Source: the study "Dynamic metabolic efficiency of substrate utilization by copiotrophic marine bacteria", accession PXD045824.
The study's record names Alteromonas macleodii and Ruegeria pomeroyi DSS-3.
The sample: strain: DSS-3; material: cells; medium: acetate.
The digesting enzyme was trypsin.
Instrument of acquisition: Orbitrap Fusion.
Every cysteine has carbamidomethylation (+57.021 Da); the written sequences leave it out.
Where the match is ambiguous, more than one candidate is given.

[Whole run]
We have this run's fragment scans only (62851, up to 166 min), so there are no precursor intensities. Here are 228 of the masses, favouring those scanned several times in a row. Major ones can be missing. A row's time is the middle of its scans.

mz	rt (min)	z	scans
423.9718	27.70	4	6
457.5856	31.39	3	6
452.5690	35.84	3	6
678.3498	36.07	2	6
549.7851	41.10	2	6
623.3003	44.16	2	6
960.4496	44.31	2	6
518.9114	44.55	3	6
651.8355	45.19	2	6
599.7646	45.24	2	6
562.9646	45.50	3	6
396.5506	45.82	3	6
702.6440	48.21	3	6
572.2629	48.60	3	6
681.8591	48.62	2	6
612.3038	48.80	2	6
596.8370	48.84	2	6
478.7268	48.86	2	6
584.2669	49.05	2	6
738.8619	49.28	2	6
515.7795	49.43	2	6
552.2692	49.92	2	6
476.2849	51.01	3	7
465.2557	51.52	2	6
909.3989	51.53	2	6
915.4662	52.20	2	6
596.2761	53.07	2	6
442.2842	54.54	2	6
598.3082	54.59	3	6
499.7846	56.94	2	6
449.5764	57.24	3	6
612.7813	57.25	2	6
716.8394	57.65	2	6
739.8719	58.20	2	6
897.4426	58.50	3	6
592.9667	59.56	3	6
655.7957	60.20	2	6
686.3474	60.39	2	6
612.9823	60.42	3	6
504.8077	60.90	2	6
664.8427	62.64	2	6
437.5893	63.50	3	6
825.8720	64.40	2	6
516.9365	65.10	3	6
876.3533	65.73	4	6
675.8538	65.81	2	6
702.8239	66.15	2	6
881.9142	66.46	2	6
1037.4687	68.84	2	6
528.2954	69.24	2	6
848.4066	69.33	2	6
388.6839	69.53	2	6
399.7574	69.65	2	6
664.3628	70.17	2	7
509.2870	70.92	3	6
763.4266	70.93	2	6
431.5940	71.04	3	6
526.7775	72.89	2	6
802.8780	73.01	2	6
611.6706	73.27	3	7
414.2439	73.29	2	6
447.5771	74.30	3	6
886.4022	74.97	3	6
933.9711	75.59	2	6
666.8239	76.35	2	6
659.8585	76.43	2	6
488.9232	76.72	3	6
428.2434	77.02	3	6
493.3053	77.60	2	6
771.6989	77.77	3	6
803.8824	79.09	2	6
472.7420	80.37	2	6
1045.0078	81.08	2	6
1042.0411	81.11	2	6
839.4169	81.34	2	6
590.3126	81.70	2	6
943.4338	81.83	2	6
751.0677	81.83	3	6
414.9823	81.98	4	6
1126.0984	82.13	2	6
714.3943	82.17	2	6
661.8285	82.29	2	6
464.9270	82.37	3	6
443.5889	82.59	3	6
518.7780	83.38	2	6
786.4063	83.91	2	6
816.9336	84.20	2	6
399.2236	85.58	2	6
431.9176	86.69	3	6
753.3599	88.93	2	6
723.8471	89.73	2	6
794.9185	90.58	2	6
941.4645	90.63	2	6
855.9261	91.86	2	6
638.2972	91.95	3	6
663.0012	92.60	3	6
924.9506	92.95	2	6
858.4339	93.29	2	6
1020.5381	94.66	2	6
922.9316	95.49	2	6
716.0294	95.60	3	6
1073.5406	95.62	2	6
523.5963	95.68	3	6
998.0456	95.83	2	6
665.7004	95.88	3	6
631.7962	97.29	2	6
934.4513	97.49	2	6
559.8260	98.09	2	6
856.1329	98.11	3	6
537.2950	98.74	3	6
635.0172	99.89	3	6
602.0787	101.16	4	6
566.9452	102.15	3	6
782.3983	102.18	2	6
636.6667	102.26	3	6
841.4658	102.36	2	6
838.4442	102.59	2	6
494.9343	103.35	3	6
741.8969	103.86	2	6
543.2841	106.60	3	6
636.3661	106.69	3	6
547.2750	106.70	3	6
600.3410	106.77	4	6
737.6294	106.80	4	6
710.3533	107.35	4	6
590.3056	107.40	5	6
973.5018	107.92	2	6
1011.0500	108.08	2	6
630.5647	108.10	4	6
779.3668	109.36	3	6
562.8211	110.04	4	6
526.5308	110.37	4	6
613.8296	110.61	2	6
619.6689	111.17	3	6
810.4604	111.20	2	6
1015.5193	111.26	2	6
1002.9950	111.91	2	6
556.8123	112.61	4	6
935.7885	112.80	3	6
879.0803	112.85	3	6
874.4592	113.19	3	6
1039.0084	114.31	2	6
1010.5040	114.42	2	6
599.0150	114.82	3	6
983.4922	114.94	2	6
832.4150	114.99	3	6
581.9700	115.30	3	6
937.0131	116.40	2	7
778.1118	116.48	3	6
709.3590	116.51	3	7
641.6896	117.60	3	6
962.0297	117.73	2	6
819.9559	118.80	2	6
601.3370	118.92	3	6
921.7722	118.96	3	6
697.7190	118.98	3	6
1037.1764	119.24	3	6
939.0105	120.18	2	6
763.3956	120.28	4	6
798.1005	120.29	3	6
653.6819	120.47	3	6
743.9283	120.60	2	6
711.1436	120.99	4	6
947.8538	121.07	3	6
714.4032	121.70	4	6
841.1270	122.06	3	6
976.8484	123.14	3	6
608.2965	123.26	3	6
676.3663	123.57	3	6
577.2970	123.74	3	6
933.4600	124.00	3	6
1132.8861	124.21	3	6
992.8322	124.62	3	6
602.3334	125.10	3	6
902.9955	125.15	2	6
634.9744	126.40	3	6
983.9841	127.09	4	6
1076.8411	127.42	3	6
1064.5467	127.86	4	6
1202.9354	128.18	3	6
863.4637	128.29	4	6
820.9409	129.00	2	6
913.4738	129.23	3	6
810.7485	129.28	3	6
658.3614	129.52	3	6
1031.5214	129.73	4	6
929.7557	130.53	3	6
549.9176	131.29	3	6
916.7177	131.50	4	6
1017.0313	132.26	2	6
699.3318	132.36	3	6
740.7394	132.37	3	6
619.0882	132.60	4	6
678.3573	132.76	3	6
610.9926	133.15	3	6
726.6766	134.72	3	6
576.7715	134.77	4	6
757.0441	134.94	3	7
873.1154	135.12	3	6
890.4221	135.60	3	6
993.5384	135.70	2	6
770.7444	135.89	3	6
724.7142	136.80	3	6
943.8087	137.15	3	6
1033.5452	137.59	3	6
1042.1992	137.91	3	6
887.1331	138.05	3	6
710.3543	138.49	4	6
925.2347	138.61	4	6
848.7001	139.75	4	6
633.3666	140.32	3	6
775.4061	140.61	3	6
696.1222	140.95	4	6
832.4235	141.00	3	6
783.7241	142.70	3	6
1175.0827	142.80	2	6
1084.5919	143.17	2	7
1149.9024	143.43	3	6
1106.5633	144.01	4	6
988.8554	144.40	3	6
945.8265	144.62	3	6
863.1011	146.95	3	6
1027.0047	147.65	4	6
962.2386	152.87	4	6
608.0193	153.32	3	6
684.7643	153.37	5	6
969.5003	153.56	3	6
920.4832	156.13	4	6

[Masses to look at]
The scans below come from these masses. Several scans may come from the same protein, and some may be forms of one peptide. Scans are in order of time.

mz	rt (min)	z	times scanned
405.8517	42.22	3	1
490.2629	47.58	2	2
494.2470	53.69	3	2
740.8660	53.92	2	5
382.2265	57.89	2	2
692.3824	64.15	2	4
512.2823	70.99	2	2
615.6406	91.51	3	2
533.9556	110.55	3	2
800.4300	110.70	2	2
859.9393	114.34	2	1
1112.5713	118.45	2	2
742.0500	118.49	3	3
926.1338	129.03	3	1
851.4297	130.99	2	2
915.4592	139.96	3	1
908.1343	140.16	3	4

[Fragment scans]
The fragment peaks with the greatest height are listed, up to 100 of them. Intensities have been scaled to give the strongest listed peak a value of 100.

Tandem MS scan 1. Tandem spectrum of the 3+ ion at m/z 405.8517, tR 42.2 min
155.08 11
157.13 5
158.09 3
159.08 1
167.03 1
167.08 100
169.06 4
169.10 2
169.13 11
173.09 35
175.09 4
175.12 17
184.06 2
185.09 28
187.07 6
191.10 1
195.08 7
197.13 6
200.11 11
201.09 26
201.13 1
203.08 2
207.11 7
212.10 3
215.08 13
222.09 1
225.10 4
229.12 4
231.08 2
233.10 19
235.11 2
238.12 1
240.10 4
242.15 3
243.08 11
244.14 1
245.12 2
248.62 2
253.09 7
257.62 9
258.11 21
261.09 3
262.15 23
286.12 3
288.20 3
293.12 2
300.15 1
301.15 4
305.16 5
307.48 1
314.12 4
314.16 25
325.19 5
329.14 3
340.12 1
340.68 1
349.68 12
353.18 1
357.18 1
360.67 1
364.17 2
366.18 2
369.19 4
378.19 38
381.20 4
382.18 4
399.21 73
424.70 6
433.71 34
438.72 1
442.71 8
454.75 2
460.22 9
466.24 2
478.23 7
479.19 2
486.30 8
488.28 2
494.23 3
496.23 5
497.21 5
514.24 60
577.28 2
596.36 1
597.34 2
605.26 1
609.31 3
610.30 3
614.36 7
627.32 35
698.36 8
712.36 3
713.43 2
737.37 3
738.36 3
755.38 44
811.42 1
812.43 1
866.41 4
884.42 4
Candidate peptides:
  EMAEGALDHSR [99%]
Fragment assignments: y1-NH3 (158.09) | EG-CO internal (159.08) | EG-H2O internal (169.06) | AE-CO internal (173.09) | MA-CO internal (175.09) | y1 (175.12) | EG internal (187.07) | y3-H2O++ (191.10) | y3++ (200.11) | AE internal (201.09) | LD-CO internal (201.13) | MA internal (203.08) | HS internal (225.10) | LD internal (229.12) | a2 (233.10) | AEG-H2O internal (240.10) | GAL internal (242.15) | b2-H2O (243.08) | y2-H2O (244.14) | y2-NH3 (245.12) | y4-H2O++ (248.62) | DH internal (253.09) | y4++ (257.62) | AEG internal (258.11) | b2 (261.09) | y2 (262.15) | ALD internal (300.15) | y5-H2O++ (305.16) | b3-H2O (314.12) | y5++ (314.16) | AEGA internal (329.14) | DHS internal (340.12) | y6-H2O++ (340.68) | y6++ (349.68) | LDH internal (366.18) | y7-H2O++ (369.19) | y7++ (378.19) | y3-H2O (381.20) | y3-NH3 (382.18) | y3 (399.21) | y8-H2O++ (433.71) | y8++ (442.71) | y9++ (478.23) | y4-H2O (496.23) | y4-NH3 (497.21) | y4 (514.24) | y5-H2O (609.31) | y5-NH3 (610.30) | y5 (627.32) | y6 (698.36) | y7-H2O (737.37) | y7-NH3 (738.36) | y7 (755.38) | y8-H2O (866.41) | y8 (884.42)

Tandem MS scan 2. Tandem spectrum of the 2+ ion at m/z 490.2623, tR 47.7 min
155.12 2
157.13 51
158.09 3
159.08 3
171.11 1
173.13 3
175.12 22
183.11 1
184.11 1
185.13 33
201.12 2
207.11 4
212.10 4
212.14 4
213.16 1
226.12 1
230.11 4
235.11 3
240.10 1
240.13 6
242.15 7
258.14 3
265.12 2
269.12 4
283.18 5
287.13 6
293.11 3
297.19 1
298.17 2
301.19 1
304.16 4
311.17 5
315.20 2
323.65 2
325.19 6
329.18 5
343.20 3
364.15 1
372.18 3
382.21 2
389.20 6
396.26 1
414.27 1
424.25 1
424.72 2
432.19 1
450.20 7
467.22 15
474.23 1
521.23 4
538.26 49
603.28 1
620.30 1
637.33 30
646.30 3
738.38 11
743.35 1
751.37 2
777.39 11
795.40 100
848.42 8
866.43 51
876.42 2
Candidate peptides:
  LAGTVAYER [99%]
Fragment assignments: a2 (157.13) | y1-NH3 (158.09) | GT internal (159.08) | VA internal (171.11) | TV-CO internal (173.13) | y1 (175.12) | TV-H2O internal (183.11) | b2 (185.13) | TV internal (201.12) | AY-CO internal (207.11) | AGT-H2O internal (212.10) | AGT internal (230.11) | AY internal (235.11) | GTV-H2O internal (240.13) | b3 (242.15) | GTV internal (258.14) | YE-CO internal (265.12) | y2-NH3 (287.13) | YE internal (293.11) | y2 (304.16) | a4 (315.20) | b4-H2O (325.19) | AGTV internal (329.18) | b4 (343.20) | AYE internal (364.15) | y7-H2O++ (389.20) | b5-H2O (424.25) | y8-H2O++ (424.72) | y3-NH3 (450.20) | y3 (467.22) | y4-NH3 (521.23) | y4 (538.26) | y5-NH3 (620.30) | y5 (637.33) | y6 (738.38) | y7-H2O (777.39) | y7 (795.40) | y8-H2O (848.42) | y8 (866.43)

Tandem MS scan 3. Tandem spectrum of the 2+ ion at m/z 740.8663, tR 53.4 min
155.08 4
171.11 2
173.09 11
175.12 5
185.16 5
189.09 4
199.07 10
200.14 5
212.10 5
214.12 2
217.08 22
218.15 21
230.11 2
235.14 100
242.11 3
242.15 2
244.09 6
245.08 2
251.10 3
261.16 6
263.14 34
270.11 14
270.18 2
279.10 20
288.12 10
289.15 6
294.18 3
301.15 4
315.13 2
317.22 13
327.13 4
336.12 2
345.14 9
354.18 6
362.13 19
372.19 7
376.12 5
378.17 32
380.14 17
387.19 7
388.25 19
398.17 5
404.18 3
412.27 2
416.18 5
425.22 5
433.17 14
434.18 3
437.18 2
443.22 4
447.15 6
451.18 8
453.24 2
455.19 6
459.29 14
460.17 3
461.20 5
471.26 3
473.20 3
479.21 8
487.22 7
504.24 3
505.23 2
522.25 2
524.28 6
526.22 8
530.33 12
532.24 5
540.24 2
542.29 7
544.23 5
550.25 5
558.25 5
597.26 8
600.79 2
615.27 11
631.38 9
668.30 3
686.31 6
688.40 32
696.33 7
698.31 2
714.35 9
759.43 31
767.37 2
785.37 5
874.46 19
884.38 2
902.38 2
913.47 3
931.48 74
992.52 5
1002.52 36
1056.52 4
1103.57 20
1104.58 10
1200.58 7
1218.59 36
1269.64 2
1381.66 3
Candidate peptides:
  VYDTAGDAGTAAAVAK [99%]
Fragment assignments: TA-H2O internal (155.08) | AV internal (171.11) | TA internal (173.09) | DT-CO internal (189.09) | DT-H2O internal (199.07) | y2-H2O (200.14) | TAG-H2O internal (212.10) | AAA internal (214.12) | DT internal (217.08) | y2 (218.15) | TAG internal (230.11) | a2 (235.14) | AAV internal (242.15) | AGD internal (244.09) | YD-CO internal (251.10) | b2 (263.14) | DTA-H2O internal (270.11) | YD internal (279.10) | DTA internal (288.12) | AGTA internal (301.15) | AGDA internal (315.13) | y3 (317.22) | DTAG internal (345.14) | YDT-H2O internal (362.13) | b3 (378.17) | YDT internal (380.14) | y4 (388.25) | YDTA internal (451.18) | y5 (459.29) | b4-H2O (461.20) | b4 (479.21) | y6 (530.33) | b5-H2O (532.24) | b5 (550.25) | y14-H2O++ (600.79) | y7 (631.38) | y8 (688.40) | y9 (759.43) | y10 (874.46) | y11-H2O (913.47) | y11 (931.48) | y12 (1002.52) | y13 (1103.57) | y14-H2O (1200.58) | y14 (1218.59) | y15 (1381.66)

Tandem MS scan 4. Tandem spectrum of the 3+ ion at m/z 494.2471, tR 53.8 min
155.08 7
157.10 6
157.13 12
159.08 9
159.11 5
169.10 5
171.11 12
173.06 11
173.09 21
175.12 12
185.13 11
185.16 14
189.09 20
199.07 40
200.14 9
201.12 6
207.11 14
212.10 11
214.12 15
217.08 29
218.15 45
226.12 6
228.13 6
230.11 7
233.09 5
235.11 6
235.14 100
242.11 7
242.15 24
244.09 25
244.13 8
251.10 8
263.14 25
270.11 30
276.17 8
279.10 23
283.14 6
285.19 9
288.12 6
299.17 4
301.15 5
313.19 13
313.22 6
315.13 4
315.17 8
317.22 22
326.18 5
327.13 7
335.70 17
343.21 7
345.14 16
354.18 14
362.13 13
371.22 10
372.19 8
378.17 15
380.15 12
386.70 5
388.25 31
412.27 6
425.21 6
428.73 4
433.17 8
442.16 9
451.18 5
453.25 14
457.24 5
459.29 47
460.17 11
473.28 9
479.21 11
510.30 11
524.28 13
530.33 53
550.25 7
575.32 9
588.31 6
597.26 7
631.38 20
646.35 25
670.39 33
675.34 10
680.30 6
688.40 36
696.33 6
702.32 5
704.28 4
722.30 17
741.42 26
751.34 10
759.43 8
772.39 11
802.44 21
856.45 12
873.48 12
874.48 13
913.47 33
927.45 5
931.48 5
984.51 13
The same neutral mass as scan 3, in a different charge state and at about the same time. Shared peaks include that scan's y3, y4, y5, y6, y7, y8, y9 and y11.
Candidate peptides:
  VYDTAGDAGTAAAVAK [99%]
Fragment assignments: TA-H2O internal (155.08) | GT internal (159.08) | y3++ (159.11) | AV internal (171.11) | GD internal (173.06) | TA internal (173.09) | DT-CO internal (189.09) | DT-H2O internal (199.07) | y2-H2O (200.14) | y2-NH3 (201.12) | TAG-H2O internal (212.10) | AAA internal (214.12) | DT internal (217.08) | y2 (218.15) | TAA-H2O internal (226.12) | TAG internal (230.11) | a2 (235.14) | AAV internal (242.15) | AGD internal (244.09) | TAA internal (244.13) | YD-CO internal (251.10) | b2 (263.14) | DTA-H2O internal (270.11) | YD internal (279.10) | DTA internal (288.12) | AGTA internal (301.15) | AAAV internal (313.19) | AGDA internal (315.13) | TAAA internal (315.17) | y3 (317.22) | y8-H2O++ (335.70) | DTAG internal (345.14) | YDT-H2O internal (362.13) | y9-H2O++ (371.22) | b3 (378.17) | YDT internal (380.15) | y4 (388.25) | y10-H2O++ (428.73) | YDTA internal (451.18) | y11-H2O++ (457.24) | y5 (459.29) | b4 (479.21) | y6 (530.33) | b5 (550.25) | y7 (631.38) | y8-H2O (670.39) | y8 (688.40) | b7 (722.30) | y9-H2O (741.42) | y9 (759.43) | y10-H2O (856.45) | y11-H2O (913.47) | y11 (931.48) | y12-H2O (984.51)

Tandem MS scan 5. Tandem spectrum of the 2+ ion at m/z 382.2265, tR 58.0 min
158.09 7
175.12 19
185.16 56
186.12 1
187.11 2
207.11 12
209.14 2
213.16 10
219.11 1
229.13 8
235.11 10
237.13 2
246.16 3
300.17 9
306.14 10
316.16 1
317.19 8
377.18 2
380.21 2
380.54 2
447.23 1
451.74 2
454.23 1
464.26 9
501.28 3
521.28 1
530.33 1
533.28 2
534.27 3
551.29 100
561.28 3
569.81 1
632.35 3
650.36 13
Candidate peptides:
  LVSFAAR [99%]
Fragment assignments: y1-NH3 (158.09) | y1 (175.12) | a2 (185.16) | VS internal (187.11) | SF-CO internal (207.11) | b2 (213.16) | FA internal (219.11) | y2-NH3 (229.13) | SF internal (235.11) | y2 (246.16) | y3-NH3 (300.17) | SFA internal (306.14) | y3 (317.19) | SFAA internal (377.18) | y4-NH3 (447.23) | y4 (464.26) | y5-H2O (533.28) | y5-NH3 (534.27) | y5 (551.29) | y6-H2O (632.35) | y6 (650.36)

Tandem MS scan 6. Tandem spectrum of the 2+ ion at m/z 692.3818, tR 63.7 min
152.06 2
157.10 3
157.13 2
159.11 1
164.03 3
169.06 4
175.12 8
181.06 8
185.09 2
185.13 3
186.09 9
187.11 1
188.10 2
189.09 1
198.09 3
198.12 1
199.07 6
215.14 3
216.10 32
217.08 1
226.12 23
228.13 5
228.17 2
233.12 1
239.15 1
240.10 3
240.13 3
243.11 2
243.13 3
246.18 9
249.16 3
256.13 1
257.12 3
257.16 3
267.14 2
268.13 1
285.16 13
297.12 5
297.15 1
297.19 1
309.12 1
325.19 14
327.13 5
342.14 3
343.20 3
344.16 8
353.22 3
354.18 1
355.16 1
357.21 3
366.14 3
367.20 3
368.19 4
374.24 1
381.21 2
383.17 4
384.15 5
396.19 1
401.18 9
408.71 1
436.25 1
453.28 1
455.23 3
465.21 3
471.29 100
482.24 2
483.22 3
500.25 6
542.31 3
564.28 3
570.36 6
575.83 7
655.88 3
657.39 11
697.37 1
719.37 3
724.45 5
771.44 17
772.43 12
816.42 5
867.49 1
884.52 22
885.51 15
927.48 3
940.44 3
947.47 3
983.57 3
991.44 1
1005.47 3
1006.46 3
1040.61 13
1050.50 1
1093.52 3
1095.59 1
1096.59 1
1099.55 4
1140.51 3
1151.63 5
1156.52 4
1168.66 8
Candidate peptides:
  SQQGVINSVPQVK [99%]
Fragment assignments: GV internal (157.10) | SV-CO internal (159.11) | QG internal (186.09) | SV internal (187.11) | a2 (188.10) | b2-H2O (198.09) | PQ-CO internal (198.12) | b2-NH3 (199.07) | b2 (216.10) | PQ internal (226.12) | IN internal (228.13) | y2-H2O (228.17) | y2 (246.18) | QQ internal (257.12) | QGV internal (285.16) | VPQ internal (325.19) | b3-NH3 (327.13) | b3 (344.16) | y3-NH3 (357.21) | y3 (374.24) | b4-H2O (383.17) | b4-NH3 (384.15) | b4 (401.18) | y4-H2O (453.28) | y4 (471.29) | b5-H2O (482.24) | b5-NH3 (483.22) | b5 (500.25) | y5 (570.36) | y11-H2O++ (575.83) | y6 (657.39) | y7 (771.44) | y8-NH3 (867.49) | y8 (884.52) | y10 (1040.61) | y11-NH3 (1151.63) | y11 (1168.66)

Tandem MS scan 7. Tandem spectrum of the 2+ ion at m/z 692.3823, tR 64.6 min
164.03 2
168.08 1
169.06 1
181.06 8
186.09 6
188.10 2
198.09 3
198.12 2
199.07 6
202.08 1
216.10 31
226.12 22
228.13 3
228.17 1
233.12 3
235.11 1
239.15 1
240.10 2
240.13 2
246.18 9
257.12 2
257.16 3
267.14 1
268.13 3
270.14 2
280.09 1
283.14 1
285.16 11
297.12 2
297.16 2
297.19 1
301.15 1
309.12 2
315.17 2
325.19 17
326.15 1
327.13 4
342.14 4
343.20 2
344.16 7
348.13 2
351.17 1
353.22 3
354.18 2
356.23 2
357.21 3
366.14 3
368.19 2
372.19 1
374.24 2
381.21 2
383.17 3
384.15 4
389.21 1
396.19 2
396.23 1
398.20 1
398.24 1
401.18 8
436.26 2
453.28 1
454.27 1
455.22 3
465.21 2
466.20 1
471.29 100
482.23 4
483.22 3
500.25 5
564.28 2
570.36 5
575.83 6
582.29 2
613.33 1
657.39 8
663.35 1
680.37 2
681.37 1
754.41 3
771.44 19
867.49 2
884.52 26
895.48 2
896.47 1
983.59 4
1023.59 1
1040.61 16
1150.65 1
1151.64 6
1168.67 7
Same precursor as scan 6. Shared peaks include scan 6's y3, y4, y5, y6, y7, y8, y10 and y11.
Candidate peptides:
  SQQGVINSVPQVK [99%]
Fragment assignments: QG internal (186.09) | a2 (188.10) | b2-H2O (198.09) | PQ-CO internal (198.12) | b2-NH3 (199.07) | NS internal (202.08) | b2 (216.10) | PQ internal (226.12) | IN internal (228.13) | y2-H2O (228.17) | y2 (246.18) | QQ internal (257.12) | NSV-H2O internal (283.14) | QGV internal (285.16) | INS-H2O internal (297.16) | NSV internal (301.15) | INS internal (315.17) | VPQ internal (325.19) | b3-H2O (326.15) | b3-NH3 (327.13) | b3 (344.16) | y3-H2O (356.23) | y3-NH3 (357.21) | y3 (374.24) | b4-H2O (383.17) | b4-NH3 (384.15) | NSVP internal (398.20) | QGVI internal (398.24) | b4 (401.18) | y4-H2O (453.28) | y4-NH3 (454.27) | y4 (471.29) | b5-H2O (482.23) | b5-NH3 (483.22) | b5 (500.25) | y5 (570.36) | y11-H2O++ (575.83) | b6 (613.33) | y6 (657.39) | y7-NH3 (754.41) | y7 (771.44) | y8-NH3 (867.49) | y8 (884.52) | y9 (983.59) | y10-NH3 (1023.59) | y10 (1040.61) | y11-H2O (1150.65) | y11-NH3 (1151.64) | y11 (1168.67)

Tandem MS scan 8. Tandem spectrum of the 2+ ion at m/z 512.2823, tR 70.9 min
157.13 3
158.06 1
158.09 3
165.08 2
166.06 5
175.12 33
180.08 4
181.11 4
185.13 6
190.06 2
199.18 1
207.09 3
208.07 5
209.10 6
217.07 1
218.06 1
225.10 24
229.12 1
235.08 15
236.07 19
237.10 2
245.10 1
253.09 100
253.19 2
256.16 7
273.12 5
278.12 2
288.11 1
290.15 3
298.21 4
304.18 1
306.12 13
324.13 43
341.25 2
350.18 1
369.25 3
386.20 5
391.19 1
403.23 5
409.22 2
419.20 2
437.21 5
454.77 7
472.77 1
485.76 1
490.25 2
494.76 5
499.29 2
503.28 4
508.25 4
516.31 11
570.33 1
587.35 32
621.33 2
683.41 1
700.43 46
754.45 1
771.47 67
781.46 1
Candidate peptides:
  DHALALLDR [99%]
Fragment assignments: AL-CO internal (157.13) | y1-NH3 (158.09) | y1 (175.12) | HA-CO internal (181.11) | AL internal (185.13) | HA internal (209.10) | a2 (225.10) | LD internal (229.12) | b2-H2O (235.08) | b2 (253.09) | ALA internal (256.16) | y2-NH3 (273.12) | y2 (290.15) | LAL internal (298.21) | b3-H2O (306.12) | b3 (324.13) | ALAL internal (369.25) | y3-NH3 (386.20) | y3 (403.23) | a4 (409.22) | b4-H2O (419.20) | b4 (437.21) | y8++ (454.77) | y4-NH3 (499.29) | p-H2O++ (503.28) | b5 (508.25) | y4 (516.31) | y5-NH3 (570.33) | y5 (587.35) | b6 (621.33) | y6-NH3 (683.41) | y6 (700.43) | y7-NH3 (754.45) | y7 (771.47)

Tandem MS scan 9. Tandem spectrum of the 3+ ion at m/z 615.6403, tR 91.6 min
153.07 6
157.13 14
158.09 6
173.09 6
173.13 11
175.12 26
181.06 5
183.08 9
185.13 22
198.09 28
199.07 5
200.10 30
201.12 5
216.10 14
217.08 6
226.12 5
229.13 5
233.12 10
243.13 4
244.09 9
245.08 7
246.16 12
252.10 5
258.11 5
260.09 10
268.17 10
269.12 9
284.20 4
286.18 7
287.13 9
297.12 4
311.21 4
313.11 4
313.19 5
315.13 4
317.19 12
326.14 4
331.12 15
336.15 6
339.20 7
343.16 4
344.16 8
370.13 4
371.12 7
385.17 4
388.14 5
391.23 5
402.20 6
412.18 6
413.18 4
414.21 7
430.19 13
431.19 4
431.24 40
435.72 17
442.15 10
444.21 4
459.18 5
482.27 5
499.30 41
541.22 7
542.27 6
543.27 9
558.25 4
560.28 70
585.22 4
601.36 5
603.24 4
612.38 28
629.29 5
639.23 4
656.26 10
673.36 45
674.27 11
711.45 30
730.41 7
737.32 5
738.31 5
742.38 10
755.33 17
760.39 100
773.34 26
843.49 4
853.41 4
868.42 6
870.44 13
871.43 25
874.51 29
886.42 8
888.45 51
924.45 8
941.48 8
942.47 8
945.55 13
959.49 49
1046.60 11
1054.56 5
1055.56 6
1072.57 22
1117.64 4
Candidate peptides:
  GSAQSGDAVLAQSLENAAR [99%]
Fragment assignments: LA-CO internal (157.13) | y1-NH3 (158.09) | SL-CO internal (173.13) | y1 (175.12) | LA internal (185.13) | b3-H2O (198.09) | AQ internal (200.10) | SL internal (201.12) | b3 (216.10) | y2-NH3 (229.13) | LE internal (243.13) | EN internal (244.09) | y2 (246.16) | SGD internal (260.09) | SAQ-H2O internal (269.12) | AVL internal (284.20) | SAQ internal (287.13) | ENA-H2O internal (297.12) | LAQ internal (313.19) | ENA internal (315.13) | y3 (317.19) | b4-H2O (326.14) | SGDA internal (331.12) | GDAV internal (343.16) | b4 (344.16) | QSGD internal (388.14) | b5-H2O (413.18) | y4-NH3 (414.21) | b5 (431.19) | y4 (431.24) | y8-H2O++ (435.72) | y5-H2O (542.27) | y5 (560.28) | b7-H2O (585.22) | b7 (603.24) | y6 (673.36) | b8 (674.27) | y7-H2O (742.38) | b9-H2O (755.33) | y7 (760.39) | b9 (773.34) | b10-H2O (868.42) | y8-H2O (870.44) | y8-NH3 (871.43) | b10 (886.42) | y8 (888.45) | y9-H2O (941.48) | y9-NH3 (942.47) | y9 (959.49) | y10-H2O (1054.56) | y10 (1072.57)

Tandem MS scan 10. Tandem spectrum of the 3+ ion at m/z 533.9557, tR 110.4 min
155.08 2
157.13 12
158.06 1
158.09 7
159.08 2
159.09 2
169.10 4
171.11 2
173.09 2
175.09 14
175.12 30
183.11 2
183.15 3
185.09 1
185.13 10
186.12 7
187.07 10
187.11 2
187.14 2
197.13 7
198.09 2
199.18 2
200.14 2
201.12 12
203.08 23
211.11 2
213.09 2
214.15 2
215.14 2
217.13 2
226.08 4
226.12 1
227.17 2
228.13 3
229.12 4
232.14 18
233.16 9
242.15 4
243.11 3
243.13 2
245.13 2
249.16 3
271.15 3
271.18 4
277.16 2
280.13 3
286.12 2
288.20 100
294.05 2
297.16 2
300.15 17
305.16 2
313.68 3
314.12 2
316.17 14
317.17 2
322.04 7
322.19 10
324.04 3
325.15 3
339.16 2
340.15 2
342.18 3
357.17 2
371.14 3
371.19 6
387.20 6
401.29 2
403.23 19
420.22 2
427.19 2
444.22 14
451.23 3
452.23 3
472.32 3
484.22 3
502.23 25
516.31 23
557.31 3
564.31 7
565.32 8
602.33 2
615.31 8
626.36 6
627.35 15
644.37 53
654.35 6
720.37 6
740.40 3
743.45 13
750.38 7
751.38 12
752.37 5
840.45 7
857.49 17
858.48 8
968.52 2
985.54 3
Candidate peptides:
  MAIADLQNVQIDLR [99%]
Fragment assignments: AI-CO internal (157.13) | y1-NH3 (158.09) | AD-CO internal (159.08) | a2 (175.09) | y1 (175.12) | AI internal (185.13) | AD internal (187.07) | VQ-CO internal (200.14) | DL-CO internal (201.12) | b2 (203.08) | LQ-CO internal (214.15) | VQ internal (228.13) | DL internal (229.12) | LQ internal (242.15) | QN internal (243.11) | y2-NH3 (271.18) | y2 (288.20) | IAD internal (300.15) | y5-H2O++ (313.68) | b3 (316.17) | QNV internal (342.18) | DLQ internal (357.17) | AIAD internal (371.19) | b4 (387.20) | y3 (403.23) | b5-H2O (484.22) | b5 (502.23) | y4 (516.31) | b6 (615.31) | y5-H2O (626.36) | y5-NH3 (627.35) | y5 (644.37) | y6 (743.45) | y7-NH3 (840.45) | y7 (857.49) | y8-NH3 (968.52) | y8 (985.54)

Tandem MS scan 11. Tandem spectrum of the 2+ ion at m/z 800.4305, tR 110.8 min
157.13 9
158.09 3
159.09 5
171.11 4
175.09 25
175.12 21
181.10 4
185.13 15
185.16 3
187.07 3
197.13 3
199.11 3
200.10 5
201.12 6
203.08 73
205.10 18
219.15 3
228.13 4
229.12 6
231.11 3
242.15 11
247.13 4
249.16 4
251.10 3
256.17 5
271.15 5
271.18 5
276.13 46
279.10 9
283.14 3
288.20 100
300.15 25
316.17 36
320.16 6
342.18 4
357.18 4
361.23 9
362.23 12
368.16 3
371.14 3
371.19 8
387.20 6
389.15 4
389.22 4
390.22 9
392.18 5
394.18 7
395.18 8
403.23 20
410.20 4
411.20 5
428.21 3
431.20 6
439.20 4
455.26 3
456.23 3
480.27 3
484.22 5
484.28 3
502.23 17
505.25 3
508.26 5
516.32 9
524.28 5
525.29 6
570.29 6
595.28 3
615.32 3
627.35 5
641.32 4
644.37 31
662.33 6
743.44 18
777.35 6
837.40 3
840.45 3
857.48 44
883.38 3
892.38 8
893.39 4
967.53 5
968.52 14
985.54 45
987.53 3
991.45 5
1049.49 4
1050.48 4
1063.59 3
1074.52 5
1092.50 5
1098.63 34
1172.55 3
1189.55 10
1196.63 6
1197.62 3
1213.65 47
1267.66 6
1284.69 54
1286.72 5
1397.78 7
The same neutral mass as scan 10, at another charge and at about the same time. Recurring here: that scan's y1, y2, y3, y4, y5, y6, y7 and y8.
Candidate peptides:
  MAIADLQNVQIDLR [99%]
Fragment assignments: AI-CO internal (157.13) | y1-NH3 (158.09) | a2 (175.09) | y1 (175.12) | AI internal (185.13) | AD internal (187.07) | DL-CO internal (201.12) | b2 (203.08) | VQ internal (228.13) | DL internal (229.12) | LQ internal (242.15) | AIA internal (256.17) | y2-NH3 (271.18) | y2 (288.20) | IAD internal (300.15) | b3 (316.17) | QNV internal (342.18) | DLQ internal (357.18) | AIAD internal (371.19) | b4 (387.20) | y3 (403.23) | ADLQ internal (428.21) | LQNV internal (455.26) | b5 (502.23) | y4 (516.32) | b6 (615.32) | y5-NH3 (627.35) | y5 (644.37) | y6 (743.44) | y7-NH3 (840.45) | y7 (857.48) | y8-H2O (967.53) | y8-NH3 (968.52) | y8 (985.54) | y9 (1098.63) | y10-NH3 (1196.63) | y10 (1213.65) | y11-NH3 (1267.66) | y11 (1284.69) | y12 (1397.78)
Apparently also in the isolation window: VGYVDGEYVLNPTVDDMQDLR/3 at m/z 800.04, with b3 (320.16) | y5 (662.33) | y6 (777.35) | b8 (883.38) | y7 (892.38) | y8 (991.45) | y9 (1092.50) | y10 (1189.55)

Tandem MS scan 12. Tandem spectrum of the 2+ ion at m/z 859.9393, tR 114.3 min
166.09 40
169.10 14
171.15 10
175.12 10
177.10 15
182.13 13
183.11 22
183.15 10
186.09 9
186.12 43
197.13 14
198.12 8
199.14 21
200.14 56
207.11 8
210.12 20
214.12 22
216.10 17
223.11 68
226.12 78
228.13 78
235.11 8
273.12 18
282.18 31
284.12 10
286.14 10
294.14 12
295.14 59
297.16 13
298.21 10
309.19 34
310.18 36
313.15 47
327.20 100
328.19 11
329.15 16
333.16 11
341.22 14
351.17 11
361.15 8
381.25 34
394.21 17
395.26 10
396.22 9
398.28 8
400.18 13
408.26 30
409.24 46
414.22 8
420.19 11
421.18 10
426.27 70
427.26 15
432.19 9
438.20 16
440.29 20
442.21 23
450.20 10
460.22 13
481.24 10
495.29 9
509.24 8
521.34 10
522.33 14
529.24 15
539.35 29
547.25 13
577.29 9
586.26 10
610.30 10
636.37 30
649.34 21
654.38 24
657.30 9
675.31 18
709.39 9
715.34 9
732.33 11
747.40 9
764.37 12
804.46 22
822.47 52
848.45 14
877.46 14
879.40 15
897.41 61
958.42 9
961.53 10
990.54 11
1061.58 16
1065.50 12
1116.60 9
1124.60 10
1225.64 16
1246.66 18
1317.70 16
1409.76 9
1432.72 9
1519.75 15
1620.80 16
Candidate peptides:
  QVVVIDPAPQSFSGAGF [99%]
Fragment assignments: y1 (166.09) | PA internal (169.10) | VV-CO internal (171.15) | GAG internal (186.09) | PQ-CO internal (198.12) | VV internal (199.14) | a2 (200.14) | SF-CO internal (207.11) | b2-H2O (210.12) | QS internal (216.10) | y2 (223.11) | PQ internal (226.12) | b2 (228.13) | SF internal (235.11) | SGAG internal (273.12) | DPA internal (284.12) | y3 (294.14) | PQS-H2O internal (295.14) | APQ internal (297.16) | VVV internal (298.21) | b3-H2O (309.19) | b3-NH3 (310.18) | PQS internal (313.15) | b3 (327.20) | VID internal (328.19) | y4-H2O (333.16) | y4 (351.17) | PAPQ internal (394.21) | a4 (398.28) | b4-H2O (408.26) | b4-NH3 (409.24) | y5-H2O (420.19) | b4 (426.27) | y5 (438.20) | QSFS internal (450.20) | PQSF internal (460.22) | PAPQS internal (481.24) | b5-H2O (521.34) | b5-NH3 (522.33) | b5 (539.35) | PQSFS internal (547.25) | b6-H2O (636.37) | b6 (654.38) | b8-H2O (804.46) | b8 (822.47) | y9-H2O (879.40) | y9 (897.41) | y11 (1065.50) | b11-H2O (1116.60)
Apparently also in the isolation window: NVDAVDAFQTSDAGQALLDSMQKR/3 at m/z 860.75, with y1 (175.12) | b2 (214.12) | b3 (329.15) | b4 (400.18) | y5 (649.34) | y6 (764.37) | y7 (877.46) | y8 (990.54) | y9 (1061.58) | y11 (1246.66) | y12 (1317.70) | y13 (1432.72) | y14 (1519.75) | y15 (1620.80)

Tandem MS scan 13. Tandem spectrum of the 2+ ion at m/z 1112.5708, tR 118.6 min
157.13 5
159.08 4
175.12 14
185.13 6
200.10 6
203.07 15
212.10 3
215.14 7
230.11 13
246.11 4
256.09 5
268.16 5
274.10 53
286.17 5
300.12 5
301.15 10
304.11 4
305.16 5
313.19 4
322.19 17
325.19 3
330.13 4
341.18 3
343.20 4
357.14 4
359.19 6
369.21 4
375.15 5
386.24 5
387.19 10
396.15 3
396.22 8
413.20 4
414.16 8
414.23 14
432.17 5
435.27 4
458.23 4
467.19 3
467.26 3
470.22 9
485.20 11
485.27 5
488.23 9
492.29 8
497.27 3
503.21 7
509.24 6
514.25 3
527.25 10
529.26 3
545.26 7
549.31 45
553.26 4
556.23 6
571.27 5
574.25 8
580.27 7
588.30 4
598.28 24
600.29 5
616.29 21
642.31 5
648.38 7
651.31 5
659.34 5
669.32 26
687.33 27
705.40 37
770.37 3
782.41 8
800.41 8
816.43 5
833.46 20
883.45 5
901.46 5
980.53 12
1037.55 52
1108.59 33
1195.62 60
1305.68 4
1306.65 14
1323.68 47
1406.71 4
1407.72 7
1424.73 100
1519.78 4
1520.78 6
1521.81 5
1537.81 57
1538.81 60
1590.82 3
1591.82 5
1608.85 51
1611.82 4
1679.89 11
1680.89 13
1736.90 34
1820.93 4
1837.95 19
Candidate peptides:
  SDALTGAALTQSAGFQGVGGIFR [99%]
Fragment assignments: AL-CO internal (157.13) | TG internal (159.08) | y1 (175.12) | AL internal (185.13) | GAA internal (200.10) | b2 (203.07) | TQ-H2O internal (212.10) | LT internal (215.14) | TQ internal (230.11) | a3 (246.11) | b3-H2O (256.09) | ALT-H2O internal (268.16) | b3 (274.10) | ALT internal (286.17) | TGAA internal (301.15) | y2-NH3 (305.16) | GAAL internal (313.19) | y2 (322.19) | LTQ-H2O internal (325.19) | LTQ internal (343.20) | a4 (359.19) | b4 (387.19) | ALTQ internal (414.23) | y3 (435.27) | b5-H2O (470.22) | b5 (488.23) | y4 (492.29) | b6-H2O (527.25) | b6 (545.26) | y5 (549.31) | a7 (588.30) | b7-H2O (598.28) | b7 (616.29) | y6 (648.38) | b8-H2O (669.32) | b8 (687.33) | y7 (705.40) | b9-H2O (782.41) | b9 (800.41) | y8-NH3 (816.43) | y8 (833.46) | b10-H2O (883.45) | b10 (901.46) | y9 (980.53) | y10 (1037.55) | y11 (1108.59) | y12 (1195.62) | y13-H2O (1305.68) | y13-NH3 (1306.65) | y13 (1323.68) | y14-H2O (1406.71) | y14-H2O 13C (1407.72) | y14 (1424.73) | y15-NH3 (1520.78) | y15 (1537.81) | y15 13C (1538.81) | y16-NH3 (1591.82) | y16 (1608.85) | y17 (1679.89) | y17 13C (1680.89) | y18 (1736.90) | y19-NH3 (1820.93) | y19 (1837.95)

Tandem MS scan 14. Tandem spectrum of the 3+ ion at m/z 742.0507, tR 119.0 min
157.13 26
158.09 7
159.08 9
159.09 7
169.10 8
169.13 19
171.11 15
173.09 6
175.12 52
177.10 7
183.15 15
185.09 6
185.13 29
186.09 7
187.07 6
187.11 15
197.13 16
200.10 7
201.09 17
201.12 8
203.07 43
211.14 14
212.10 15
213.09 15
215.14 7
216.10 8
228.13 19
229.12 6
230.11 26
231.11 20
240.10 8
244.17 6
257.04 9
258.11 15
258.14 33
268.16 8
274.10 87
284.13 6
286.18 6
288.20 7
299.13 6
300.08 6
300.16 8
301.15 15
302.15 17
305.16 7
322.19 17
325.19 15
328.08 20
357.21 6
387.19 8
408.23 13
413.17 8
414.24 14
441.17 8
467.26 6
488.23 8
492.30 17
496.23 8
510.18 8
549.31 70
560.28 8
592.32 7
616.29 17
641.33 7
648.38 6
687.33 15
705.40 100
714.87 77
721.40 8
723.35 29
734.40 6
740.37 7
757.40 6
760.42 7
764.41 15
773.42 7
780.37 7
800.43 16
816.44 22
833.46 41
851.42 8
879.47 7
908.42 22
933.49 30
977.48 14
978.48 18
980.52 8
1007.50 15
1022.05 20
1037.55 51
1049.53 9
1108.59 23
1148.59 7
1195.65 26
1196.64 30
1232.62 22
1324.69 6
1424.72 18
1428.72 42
Same neutral mass as scan 13, in a different charge state and at about the same time. Recurring here: that scan's y5, y6, y7, y8, y9, y10, y11 and y14.
Candidate peptides:
  SDALTGAALTQSAGFQGVGGIFR [99%]
Fragment assignments: y1-NH3 (158.09) | y1 (175.12) | GAA internal (200.10) | b2 (203.07) | TGA-H2O internal (212.10) | SAG internal (216.10) | GGI internal (228.13) | TGA internal (230.11) | ALT-H2O internal (268.16) | b3 (274.10) | ALT internal (286.18) | DAL internal (300.16) | TGAA internal (301.15) | y2-NH3 (305.16) | y2 (322.19) | AALT internal (357.21) | b4 (387.19) | ALTQ internal (414.24) | b5 (488.23) | y4 (492.30) | y5 (549.31) | b7 (616.29) | y6 (648.38) | b8 (687.33) | y7 (705.40) | y8-NH3 (816.44) | y8 (833.46) | y9 (980.52) | y10 (1037.55) | y11 (1108.59) | y14 (1424.72)
Apparently also in the isolation window: NHMIIMPDADMDQAADALVGAGYGAAGER/4 at m/z 740.84, with b4 (496.23) | y6 (560.28) | y8 (780.37) | y10 (908.42)

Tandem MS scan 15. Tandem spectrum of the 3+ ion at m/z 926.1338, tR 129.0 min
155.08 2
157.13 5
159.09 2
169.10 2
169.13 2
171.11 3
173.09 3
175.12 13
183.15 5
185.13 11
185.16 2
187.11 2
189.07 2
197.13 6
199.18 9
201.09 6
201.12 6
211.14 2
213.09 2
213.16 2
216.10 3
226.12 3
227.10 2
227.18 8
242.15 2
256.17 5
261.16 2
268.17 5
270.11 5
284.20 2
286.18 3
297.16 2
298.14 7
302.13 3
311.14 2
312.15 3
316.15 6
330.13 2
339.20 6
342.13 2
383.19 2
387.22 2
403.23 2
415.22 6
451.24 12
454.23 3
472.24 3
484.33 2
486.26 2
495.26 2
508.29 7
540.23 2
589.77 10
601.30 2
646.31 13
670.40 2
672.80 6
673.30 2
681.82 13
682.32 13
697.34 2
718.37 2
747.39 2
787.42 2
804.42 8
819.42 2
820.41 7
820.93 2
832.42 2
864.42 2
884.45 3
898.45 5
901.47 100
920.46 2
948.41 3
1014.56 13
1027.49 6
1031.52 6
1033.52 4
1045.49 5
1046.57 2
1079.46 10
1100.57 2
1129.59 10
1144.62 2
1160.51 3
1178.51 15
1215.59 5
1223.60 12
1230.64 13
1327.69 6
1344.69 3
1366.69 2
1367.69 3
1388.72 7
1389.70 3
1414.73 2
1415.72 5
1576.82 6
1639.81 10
Candidate peptides:
  IATAESCTGGMVIAALTDIPGSSAVVER [99%]
Fragment assignments: PG internal (155.08) | a2 (157.13) | AV internal (171.11) | AT internal (173.09) | y1 (175.12) | IP-CO internal (183.15) | b2 (185.13) | VI-CO internal (185.16) | GM internal (189.07) | AE internal (201.09) | IP internal (211.14) | VI internal (213.16) | TGG internal (216.10) | IAA internal (256.17) | b3-H2O (268.17) | VIA internal (284.20) | b3 (286.18) | TAE internal (302.13) | b4-H2O (339.20) | DIPG internal (383.19) | y3 (403.23) | y9++ (451.24) | b5 (486.26) | y7 (747.39) | y8 (804.42) | y9-NH3 (884.45) | y9 (901.47) | p-NH3+++ (920.46) | b10 (948.41) | y10 (1014.56) | b11 (1079.46) | y11 (1129.59) | b12-H2O (1160.51) | b12 (1178.51) | y12 (1230.64)
Apparently also in the isolation window: LSDVLWSQPLPLVDGIHRFPQEMT/3 at m/z 926.81, with b2 (201.12) | b3 (316.15) | b4 (415.22) | y8 (1045.49) | y10 (1215.59)

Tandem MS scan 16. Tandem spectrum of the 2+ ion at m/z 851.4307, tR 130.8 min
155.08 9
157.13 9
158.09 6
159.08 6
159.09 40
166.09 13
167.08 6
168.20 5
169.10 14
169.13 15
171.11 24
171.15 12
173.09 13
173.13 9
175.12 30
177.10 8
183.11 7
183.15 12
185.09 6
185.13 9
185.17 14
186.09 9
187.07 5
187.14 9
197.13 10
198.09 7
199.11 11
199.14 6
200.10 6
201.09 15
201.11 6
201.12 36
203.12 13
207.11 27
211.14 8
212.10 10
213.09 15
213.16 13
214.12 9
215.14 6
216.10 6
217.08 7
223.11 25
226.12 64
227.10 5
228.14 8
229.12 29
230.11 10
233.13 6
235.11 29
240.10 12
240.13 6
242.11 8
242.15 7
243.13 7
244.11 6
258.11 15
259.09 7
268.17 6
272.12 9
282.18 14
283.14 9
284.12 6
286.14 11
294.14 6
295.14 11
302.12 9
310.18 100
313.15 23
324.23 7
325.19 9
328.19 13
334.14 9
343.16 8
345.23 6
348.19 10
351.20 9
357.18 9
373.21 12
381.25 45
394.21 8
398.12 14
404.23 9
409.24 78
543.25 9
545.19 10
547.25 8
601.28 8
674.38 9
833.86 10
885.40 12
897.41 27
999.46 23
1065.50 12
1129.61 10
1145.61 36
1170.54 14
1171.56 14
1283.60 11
Relative to scan 12, this peptide measures about 17.02 Da lighter. Recurring here: that scan's y1, y2, y3, y9 and y11. Shifted by that mass: scan 12's b3 to 310.18, b4 to 409.24.
Candidate peptides:
  [Gln->pyro-Glu]-QVVVIDPAPQSFSGAGF [90%]
Fragment assignments: y1 (166.09) | a2 (183.11) | GAG internal (186.09) | SGA-H2O internal (198.09) | SGA internal (216.10) | y2 (223.11) | a3 (282.18) | DPA internal (284.12) | y3 (294.14) | PQS-H2O internal (295.14) | b3 (310.18) | PQS internal (313.15) | VID internal (328.19) | a4 (381.25) | PAPQ internal (394.21) | b4 (409.24) | PQSFS internal (547.25) | y9 (897.41) | y11 (1065.50)

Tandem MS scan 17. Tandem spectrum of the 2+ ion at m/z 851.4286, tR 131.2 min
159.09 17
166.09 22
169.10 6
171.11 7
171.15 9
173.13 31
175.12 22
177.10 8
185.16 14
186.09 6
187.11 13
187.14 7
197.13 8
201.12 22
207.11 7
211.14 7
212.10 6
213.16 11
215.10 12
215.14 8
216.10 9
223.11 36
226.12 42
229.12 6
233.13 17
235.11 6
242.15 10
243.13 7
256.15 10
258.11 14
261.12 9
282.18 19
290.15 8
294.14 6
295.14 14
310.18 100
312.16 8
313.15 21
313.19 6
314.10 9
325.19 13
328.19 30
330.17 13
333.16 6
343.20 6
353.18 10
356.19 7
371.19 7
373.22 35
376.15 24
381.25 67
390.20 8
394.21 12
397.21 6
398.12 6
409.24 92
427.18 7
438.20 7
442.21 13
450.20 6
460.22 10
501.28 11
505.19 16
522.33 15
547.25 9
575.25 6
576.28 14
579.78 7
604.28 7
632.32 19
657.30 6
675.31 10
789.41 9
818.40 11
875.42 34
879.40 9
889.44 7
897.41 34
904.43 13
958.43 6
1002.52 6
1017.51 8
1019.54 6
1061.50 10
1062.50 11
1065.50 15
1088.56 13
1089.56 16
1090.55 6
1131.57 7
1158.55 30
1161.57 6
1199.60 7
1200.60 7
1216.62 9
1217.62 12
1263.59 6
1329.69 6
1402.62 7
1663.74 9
The same precursor as scan 16 and at about the same time. The peaks in common include scan 16's b3, b4, y1, y2, y3, y9 and y11.
Candidate peptides:
  [Gln->pyro-Glu]-QVVVIDPAPQSFSGAGF [99%]
Fragment assignments: y1 (166.09) | GAG internal (186.09) | SGA internal (216.10) | y2 (223.11) | a3 (282.18) | y3 (294.14) | PQS-H2O internal (295.14) | b3 (310.18) | PQS internal (313.15) | VID internal (328.19) | y4-H2O (333.16) | a4 (381.25) | PAPQ internal (394.21) | IDPA internal (397.21) | b4 (409.24) | y5 (438.20) | QSFS internal (450.20) | PQSF internal (460.22) | b5 (522.33) | PQSFS internal (547.25) | PQSFSG internal (604.28) | y9-H2O (879.40) | y9 (897.41) | y11 (1065.50)
Apparently also in the isolation window: SIELDDTLPYDEPWGWMQPTR/3 at m/z 850.39, with y1 (175.12) | b2 (201.12) | b3 (330.17) | y3 (373.22) | y5 (632.32) | y6 (818.40) | y7 (875.42) | y8 (1061.50) | y9 (1158.55) | y11 (1402.62)

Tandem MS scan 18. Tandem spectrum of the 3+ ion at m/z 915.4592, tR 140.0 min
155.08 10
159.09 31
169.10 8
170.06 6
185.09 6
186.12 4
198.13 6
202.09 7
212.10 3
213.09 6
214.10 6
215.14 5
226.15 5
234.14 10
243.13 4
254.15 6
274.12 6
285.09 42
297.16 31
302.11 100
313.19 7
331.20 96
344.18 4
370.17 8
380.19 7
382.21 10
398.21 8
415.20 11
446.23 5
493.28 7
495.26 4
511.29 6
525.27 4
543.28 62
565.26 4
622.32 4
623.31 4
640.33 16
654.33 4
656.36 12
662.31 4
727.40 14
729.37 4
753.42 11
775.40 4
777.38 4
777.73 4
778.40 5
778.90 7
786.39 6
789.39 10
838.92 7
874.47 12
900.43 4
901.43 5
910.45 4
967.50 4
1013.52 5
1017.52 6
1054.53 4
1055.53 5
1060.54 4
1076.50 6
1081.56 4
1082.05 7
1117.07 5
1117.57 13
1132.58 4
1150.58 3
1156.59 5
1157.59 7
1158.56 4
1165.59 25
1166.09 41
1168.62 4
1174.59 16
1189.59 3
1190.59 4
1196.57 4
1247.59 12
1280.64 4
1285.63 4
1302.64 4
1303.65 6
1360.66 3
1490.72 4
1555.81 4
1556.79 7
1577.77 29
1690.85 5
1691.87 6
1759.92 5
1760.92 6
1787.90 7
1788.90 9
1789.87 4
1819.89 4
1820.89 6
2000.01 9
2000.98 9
Candidate peptides:
  WDIPAQTLELPGVQGGWFALPDPSK + a sodium ion in place of a proton (+21.982 Da) (site open) [90%]
Fragment assignments: PG internal (155.08) | immonium W (159.09) | PA internal (169.10) | PS internal (185.09) | PD internal (213.09) | TL internal (215.14) | y2 (234.14) | PGV internal (254.15) | a2 (274.12) | PAQ internal (297.16) | b2 (302.11) | y3-H2O (313.19) | y3 (331.20) | PGVQ internal (382.21) | b3 (415.20) | y4 (446.23) | PAQTL internal (511.29) | y5-H2O (525.27) | y5 (543.28) | y6 (656.36) | PAQTLE[Cation:Na] internal (662.31) | y7 (727.40) | y15++ (778.40) | y15++ 13C (778.90) | y8 (874.47) | y17++ (910.45) | y19++ (1017.52) | y9 (1060.54) | b9 (1076.50) | y20++ (1081.56) | y21++ (1117.07) | y10 (1117.57) | y22++ (1165.59) | y22++ 13C (1166.09) | y11 (1174.59) | b10 (1189.59) | b10 13C (1190.59) | y12-NH3 (1285.63) | y12 (1302.64) | y12 13C (1303.65) | y15 (1555.81) | y17 (1819.89) | y17 13C (1820.89)

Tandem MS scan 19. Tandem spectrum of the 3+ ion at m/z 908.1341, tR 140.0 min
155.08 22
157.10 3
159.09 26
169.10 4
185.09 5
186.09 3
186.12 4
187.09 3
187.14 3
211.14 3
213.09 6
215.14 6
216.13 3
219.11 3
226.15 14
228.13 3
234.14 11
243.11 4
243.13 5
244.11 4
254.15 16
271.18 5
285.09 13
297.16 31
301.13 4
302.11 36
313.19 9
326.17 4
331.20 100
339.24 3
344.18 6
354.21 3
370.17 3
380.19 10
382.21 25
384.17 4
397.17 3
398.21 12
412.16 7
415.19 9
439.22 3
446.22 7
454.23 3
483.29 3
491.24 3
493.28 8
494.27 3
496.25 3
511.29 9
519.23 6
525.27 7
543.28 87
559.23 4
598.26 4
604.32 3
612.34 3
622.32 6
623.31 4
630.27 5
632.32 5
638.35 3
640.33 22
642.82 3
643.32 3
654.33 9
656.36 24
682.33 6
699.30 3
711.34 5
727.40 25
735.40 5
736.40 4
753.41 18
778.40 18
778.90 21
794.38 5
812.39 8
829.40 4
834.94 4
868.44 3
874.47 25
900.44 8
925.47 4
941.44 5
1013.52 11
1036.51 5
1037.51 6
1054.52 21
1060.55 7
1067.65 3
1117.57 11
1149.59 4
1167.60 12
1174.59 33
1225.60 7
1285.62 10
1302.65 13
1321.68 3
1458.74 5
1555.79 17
Compared with scan 18, the neutral mass is about 21.98 Da lighter. The peaks in common include scan 18's y7, y8, y9, y10, y11, y12, y15 and y15++. Moved by the same mass: scan 18's b9 to 1054.52, b10 to 1167.60.
Candidate peptides:
  WDIPAQTLELPGVQGGWFALPDPSK [99%]
Fragment assignments: PG internal (155.08) | y3-H2O++ (157.10) | immonium W (159.09) | PA internal (169.10) | PS internal (185.09) | QG internal (186.09) | TL-CO internal (187.14) | IP internal (211.14) | PD internal (213.09) | TL internal (215.14) | y2-H2O (216.13) | FA internal (219.11) | VQ internal (228.13) | y2 (234.14) | QGG internal (243.11) | LE internal (243.13) | GW internal (244.11) | PGV internal (254.15) | PAQ internal (297.16) | GGW internal (301.13) | b2 (302.11) | y3-H2O (313.19) | DIP internal (326.17) | y3 (331.20) | TLE internal (344.18) | PGVQ internal (382.21) | PAQT internal (398.21) | b3 (415.19) | y4 (446.22) | PAQTL internal (511.29) | y5-H2O (525.27) | y5 (543.28) | y6-H2O (638.35) | PAQTLE internal (640.33) | y12-H2O++ (642.82) | y12-H2O++ 13C (643.32) | y6 (656.36) | b6 (711.34) | y7 (727.40) | y15++ (778.40) | y15++ 13C (778.90) | b7-H2O (794.38) | b7 (812.39) | y16++ (834.94) | y8 (874.47) | b8 (925.47) | b9-H2O (1036.51) | b9-H2O 13C (1037.51) | b9 (1054.52) | y9 (1060.55) | y10 (1117.57) | b10-H2O (1149.59) | b10 (1167.60) | y11 (1174.59) | y12-NH3 (1285.62) | y12 (1302.65) | b12 (1321.68) | y14 (1458.74) | y15 (1555.79)

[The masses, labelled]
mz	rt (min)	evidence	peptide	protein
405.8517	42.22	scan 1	EMAEGALDHSR	Competence/damage-inducible protein CinA domain protein (Q5LRN3)
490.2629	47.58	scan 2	LAGTVAYER	Leucine-binding protein domain-containing protein (Q5LWE4)
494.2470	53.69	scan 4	VYDTAGDAGTAAAVAK	Leucine-binding protein domain-containing protein (Q5LWE4)
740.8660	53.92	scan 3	VYDTAGDAGTAAAVAK	Leucine-binding protein domain-containing protein (Q5LWE4)
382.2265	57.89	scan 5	LVSFAAR	Leucine-binding protein domain-containing protein (Q5LWE4)
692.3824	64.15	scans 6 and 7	SQQGVINSVPQVK	Leucine-binding protein domain-containing protein (Q5LWE4)
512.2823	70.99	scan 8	DHALALLDR	Competence/damage-inducible protein CinA domain protein (Q5LRN3)
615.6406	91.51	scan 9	GSAQSGDAVLAQSLENAAR	Leucine-binding protein domain-containing protein (Q5LWE4)
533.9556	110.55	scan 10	MAIADLQNVQIDLR	Leucine-binding protein domain-containing protein (Q5LWE4)
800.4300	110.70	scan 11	MAIADLQNVQIDLR	Leucine-binding protein domain-containing protein (Q5LWE4)
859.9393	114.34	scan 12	QVVVIDPAPQSFSGAGF	Leucine-binding protein domain-containing protein (Q5LWE4)
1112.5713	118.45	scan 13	SDALTGAALTQSAGFQGVGGIFR	Leucine-binding protein domain-containing protein (Q5LWE4)
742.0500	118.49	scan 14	SDALTGAALTQSAGFQGVGGIFR	Leucine-binding protein domain-containing protein (Q5LWE4)
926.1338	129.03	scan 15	IATAESCTGGMVIAALTDIPGSSAVVER	Competence/damage-inducible protein CinA domain protein (Q5LRN3)
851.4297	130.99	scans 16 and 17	[Gln->pyro-Glu]-QVVVIDPAPQSFSGAGF	Leucine-binding protein domain-containing protein (Q5LWE4)
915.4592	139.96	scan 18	WDIPAQTLELPGVQGGWFALPDPSK plus a sodium ion in place of a proton (+21.982 Da), site not determined	Leucine-binding protein domain-containing protein (Q5LWE4)
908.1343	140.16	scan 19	WDIPAQTLELPGVQGGWFALPDPSK	Leucine-binding protein domain-containing protein (Q5LWE4)

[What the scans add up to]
- Scans 1, 8 and 15: 3 peptides of Competence/damage-inducible protein CinA domain protein (SPO2092, Q5LRN3). These scans cover residues 17-44, 78-88 and 144-152 of its 159 residues.
- Scans 2, 3, 4, 5, 6, 7, 9, 10, 11, 12, 13, 14, 16, 17, 18 and 19: 9 peptides of Leucine-binding protein domain-containing protein (SPO0398, Q5LWE4). These scans cover residues 54-102, 163-169, 203-224, 270-294, 333-355 and 375-391 of its 391 residues.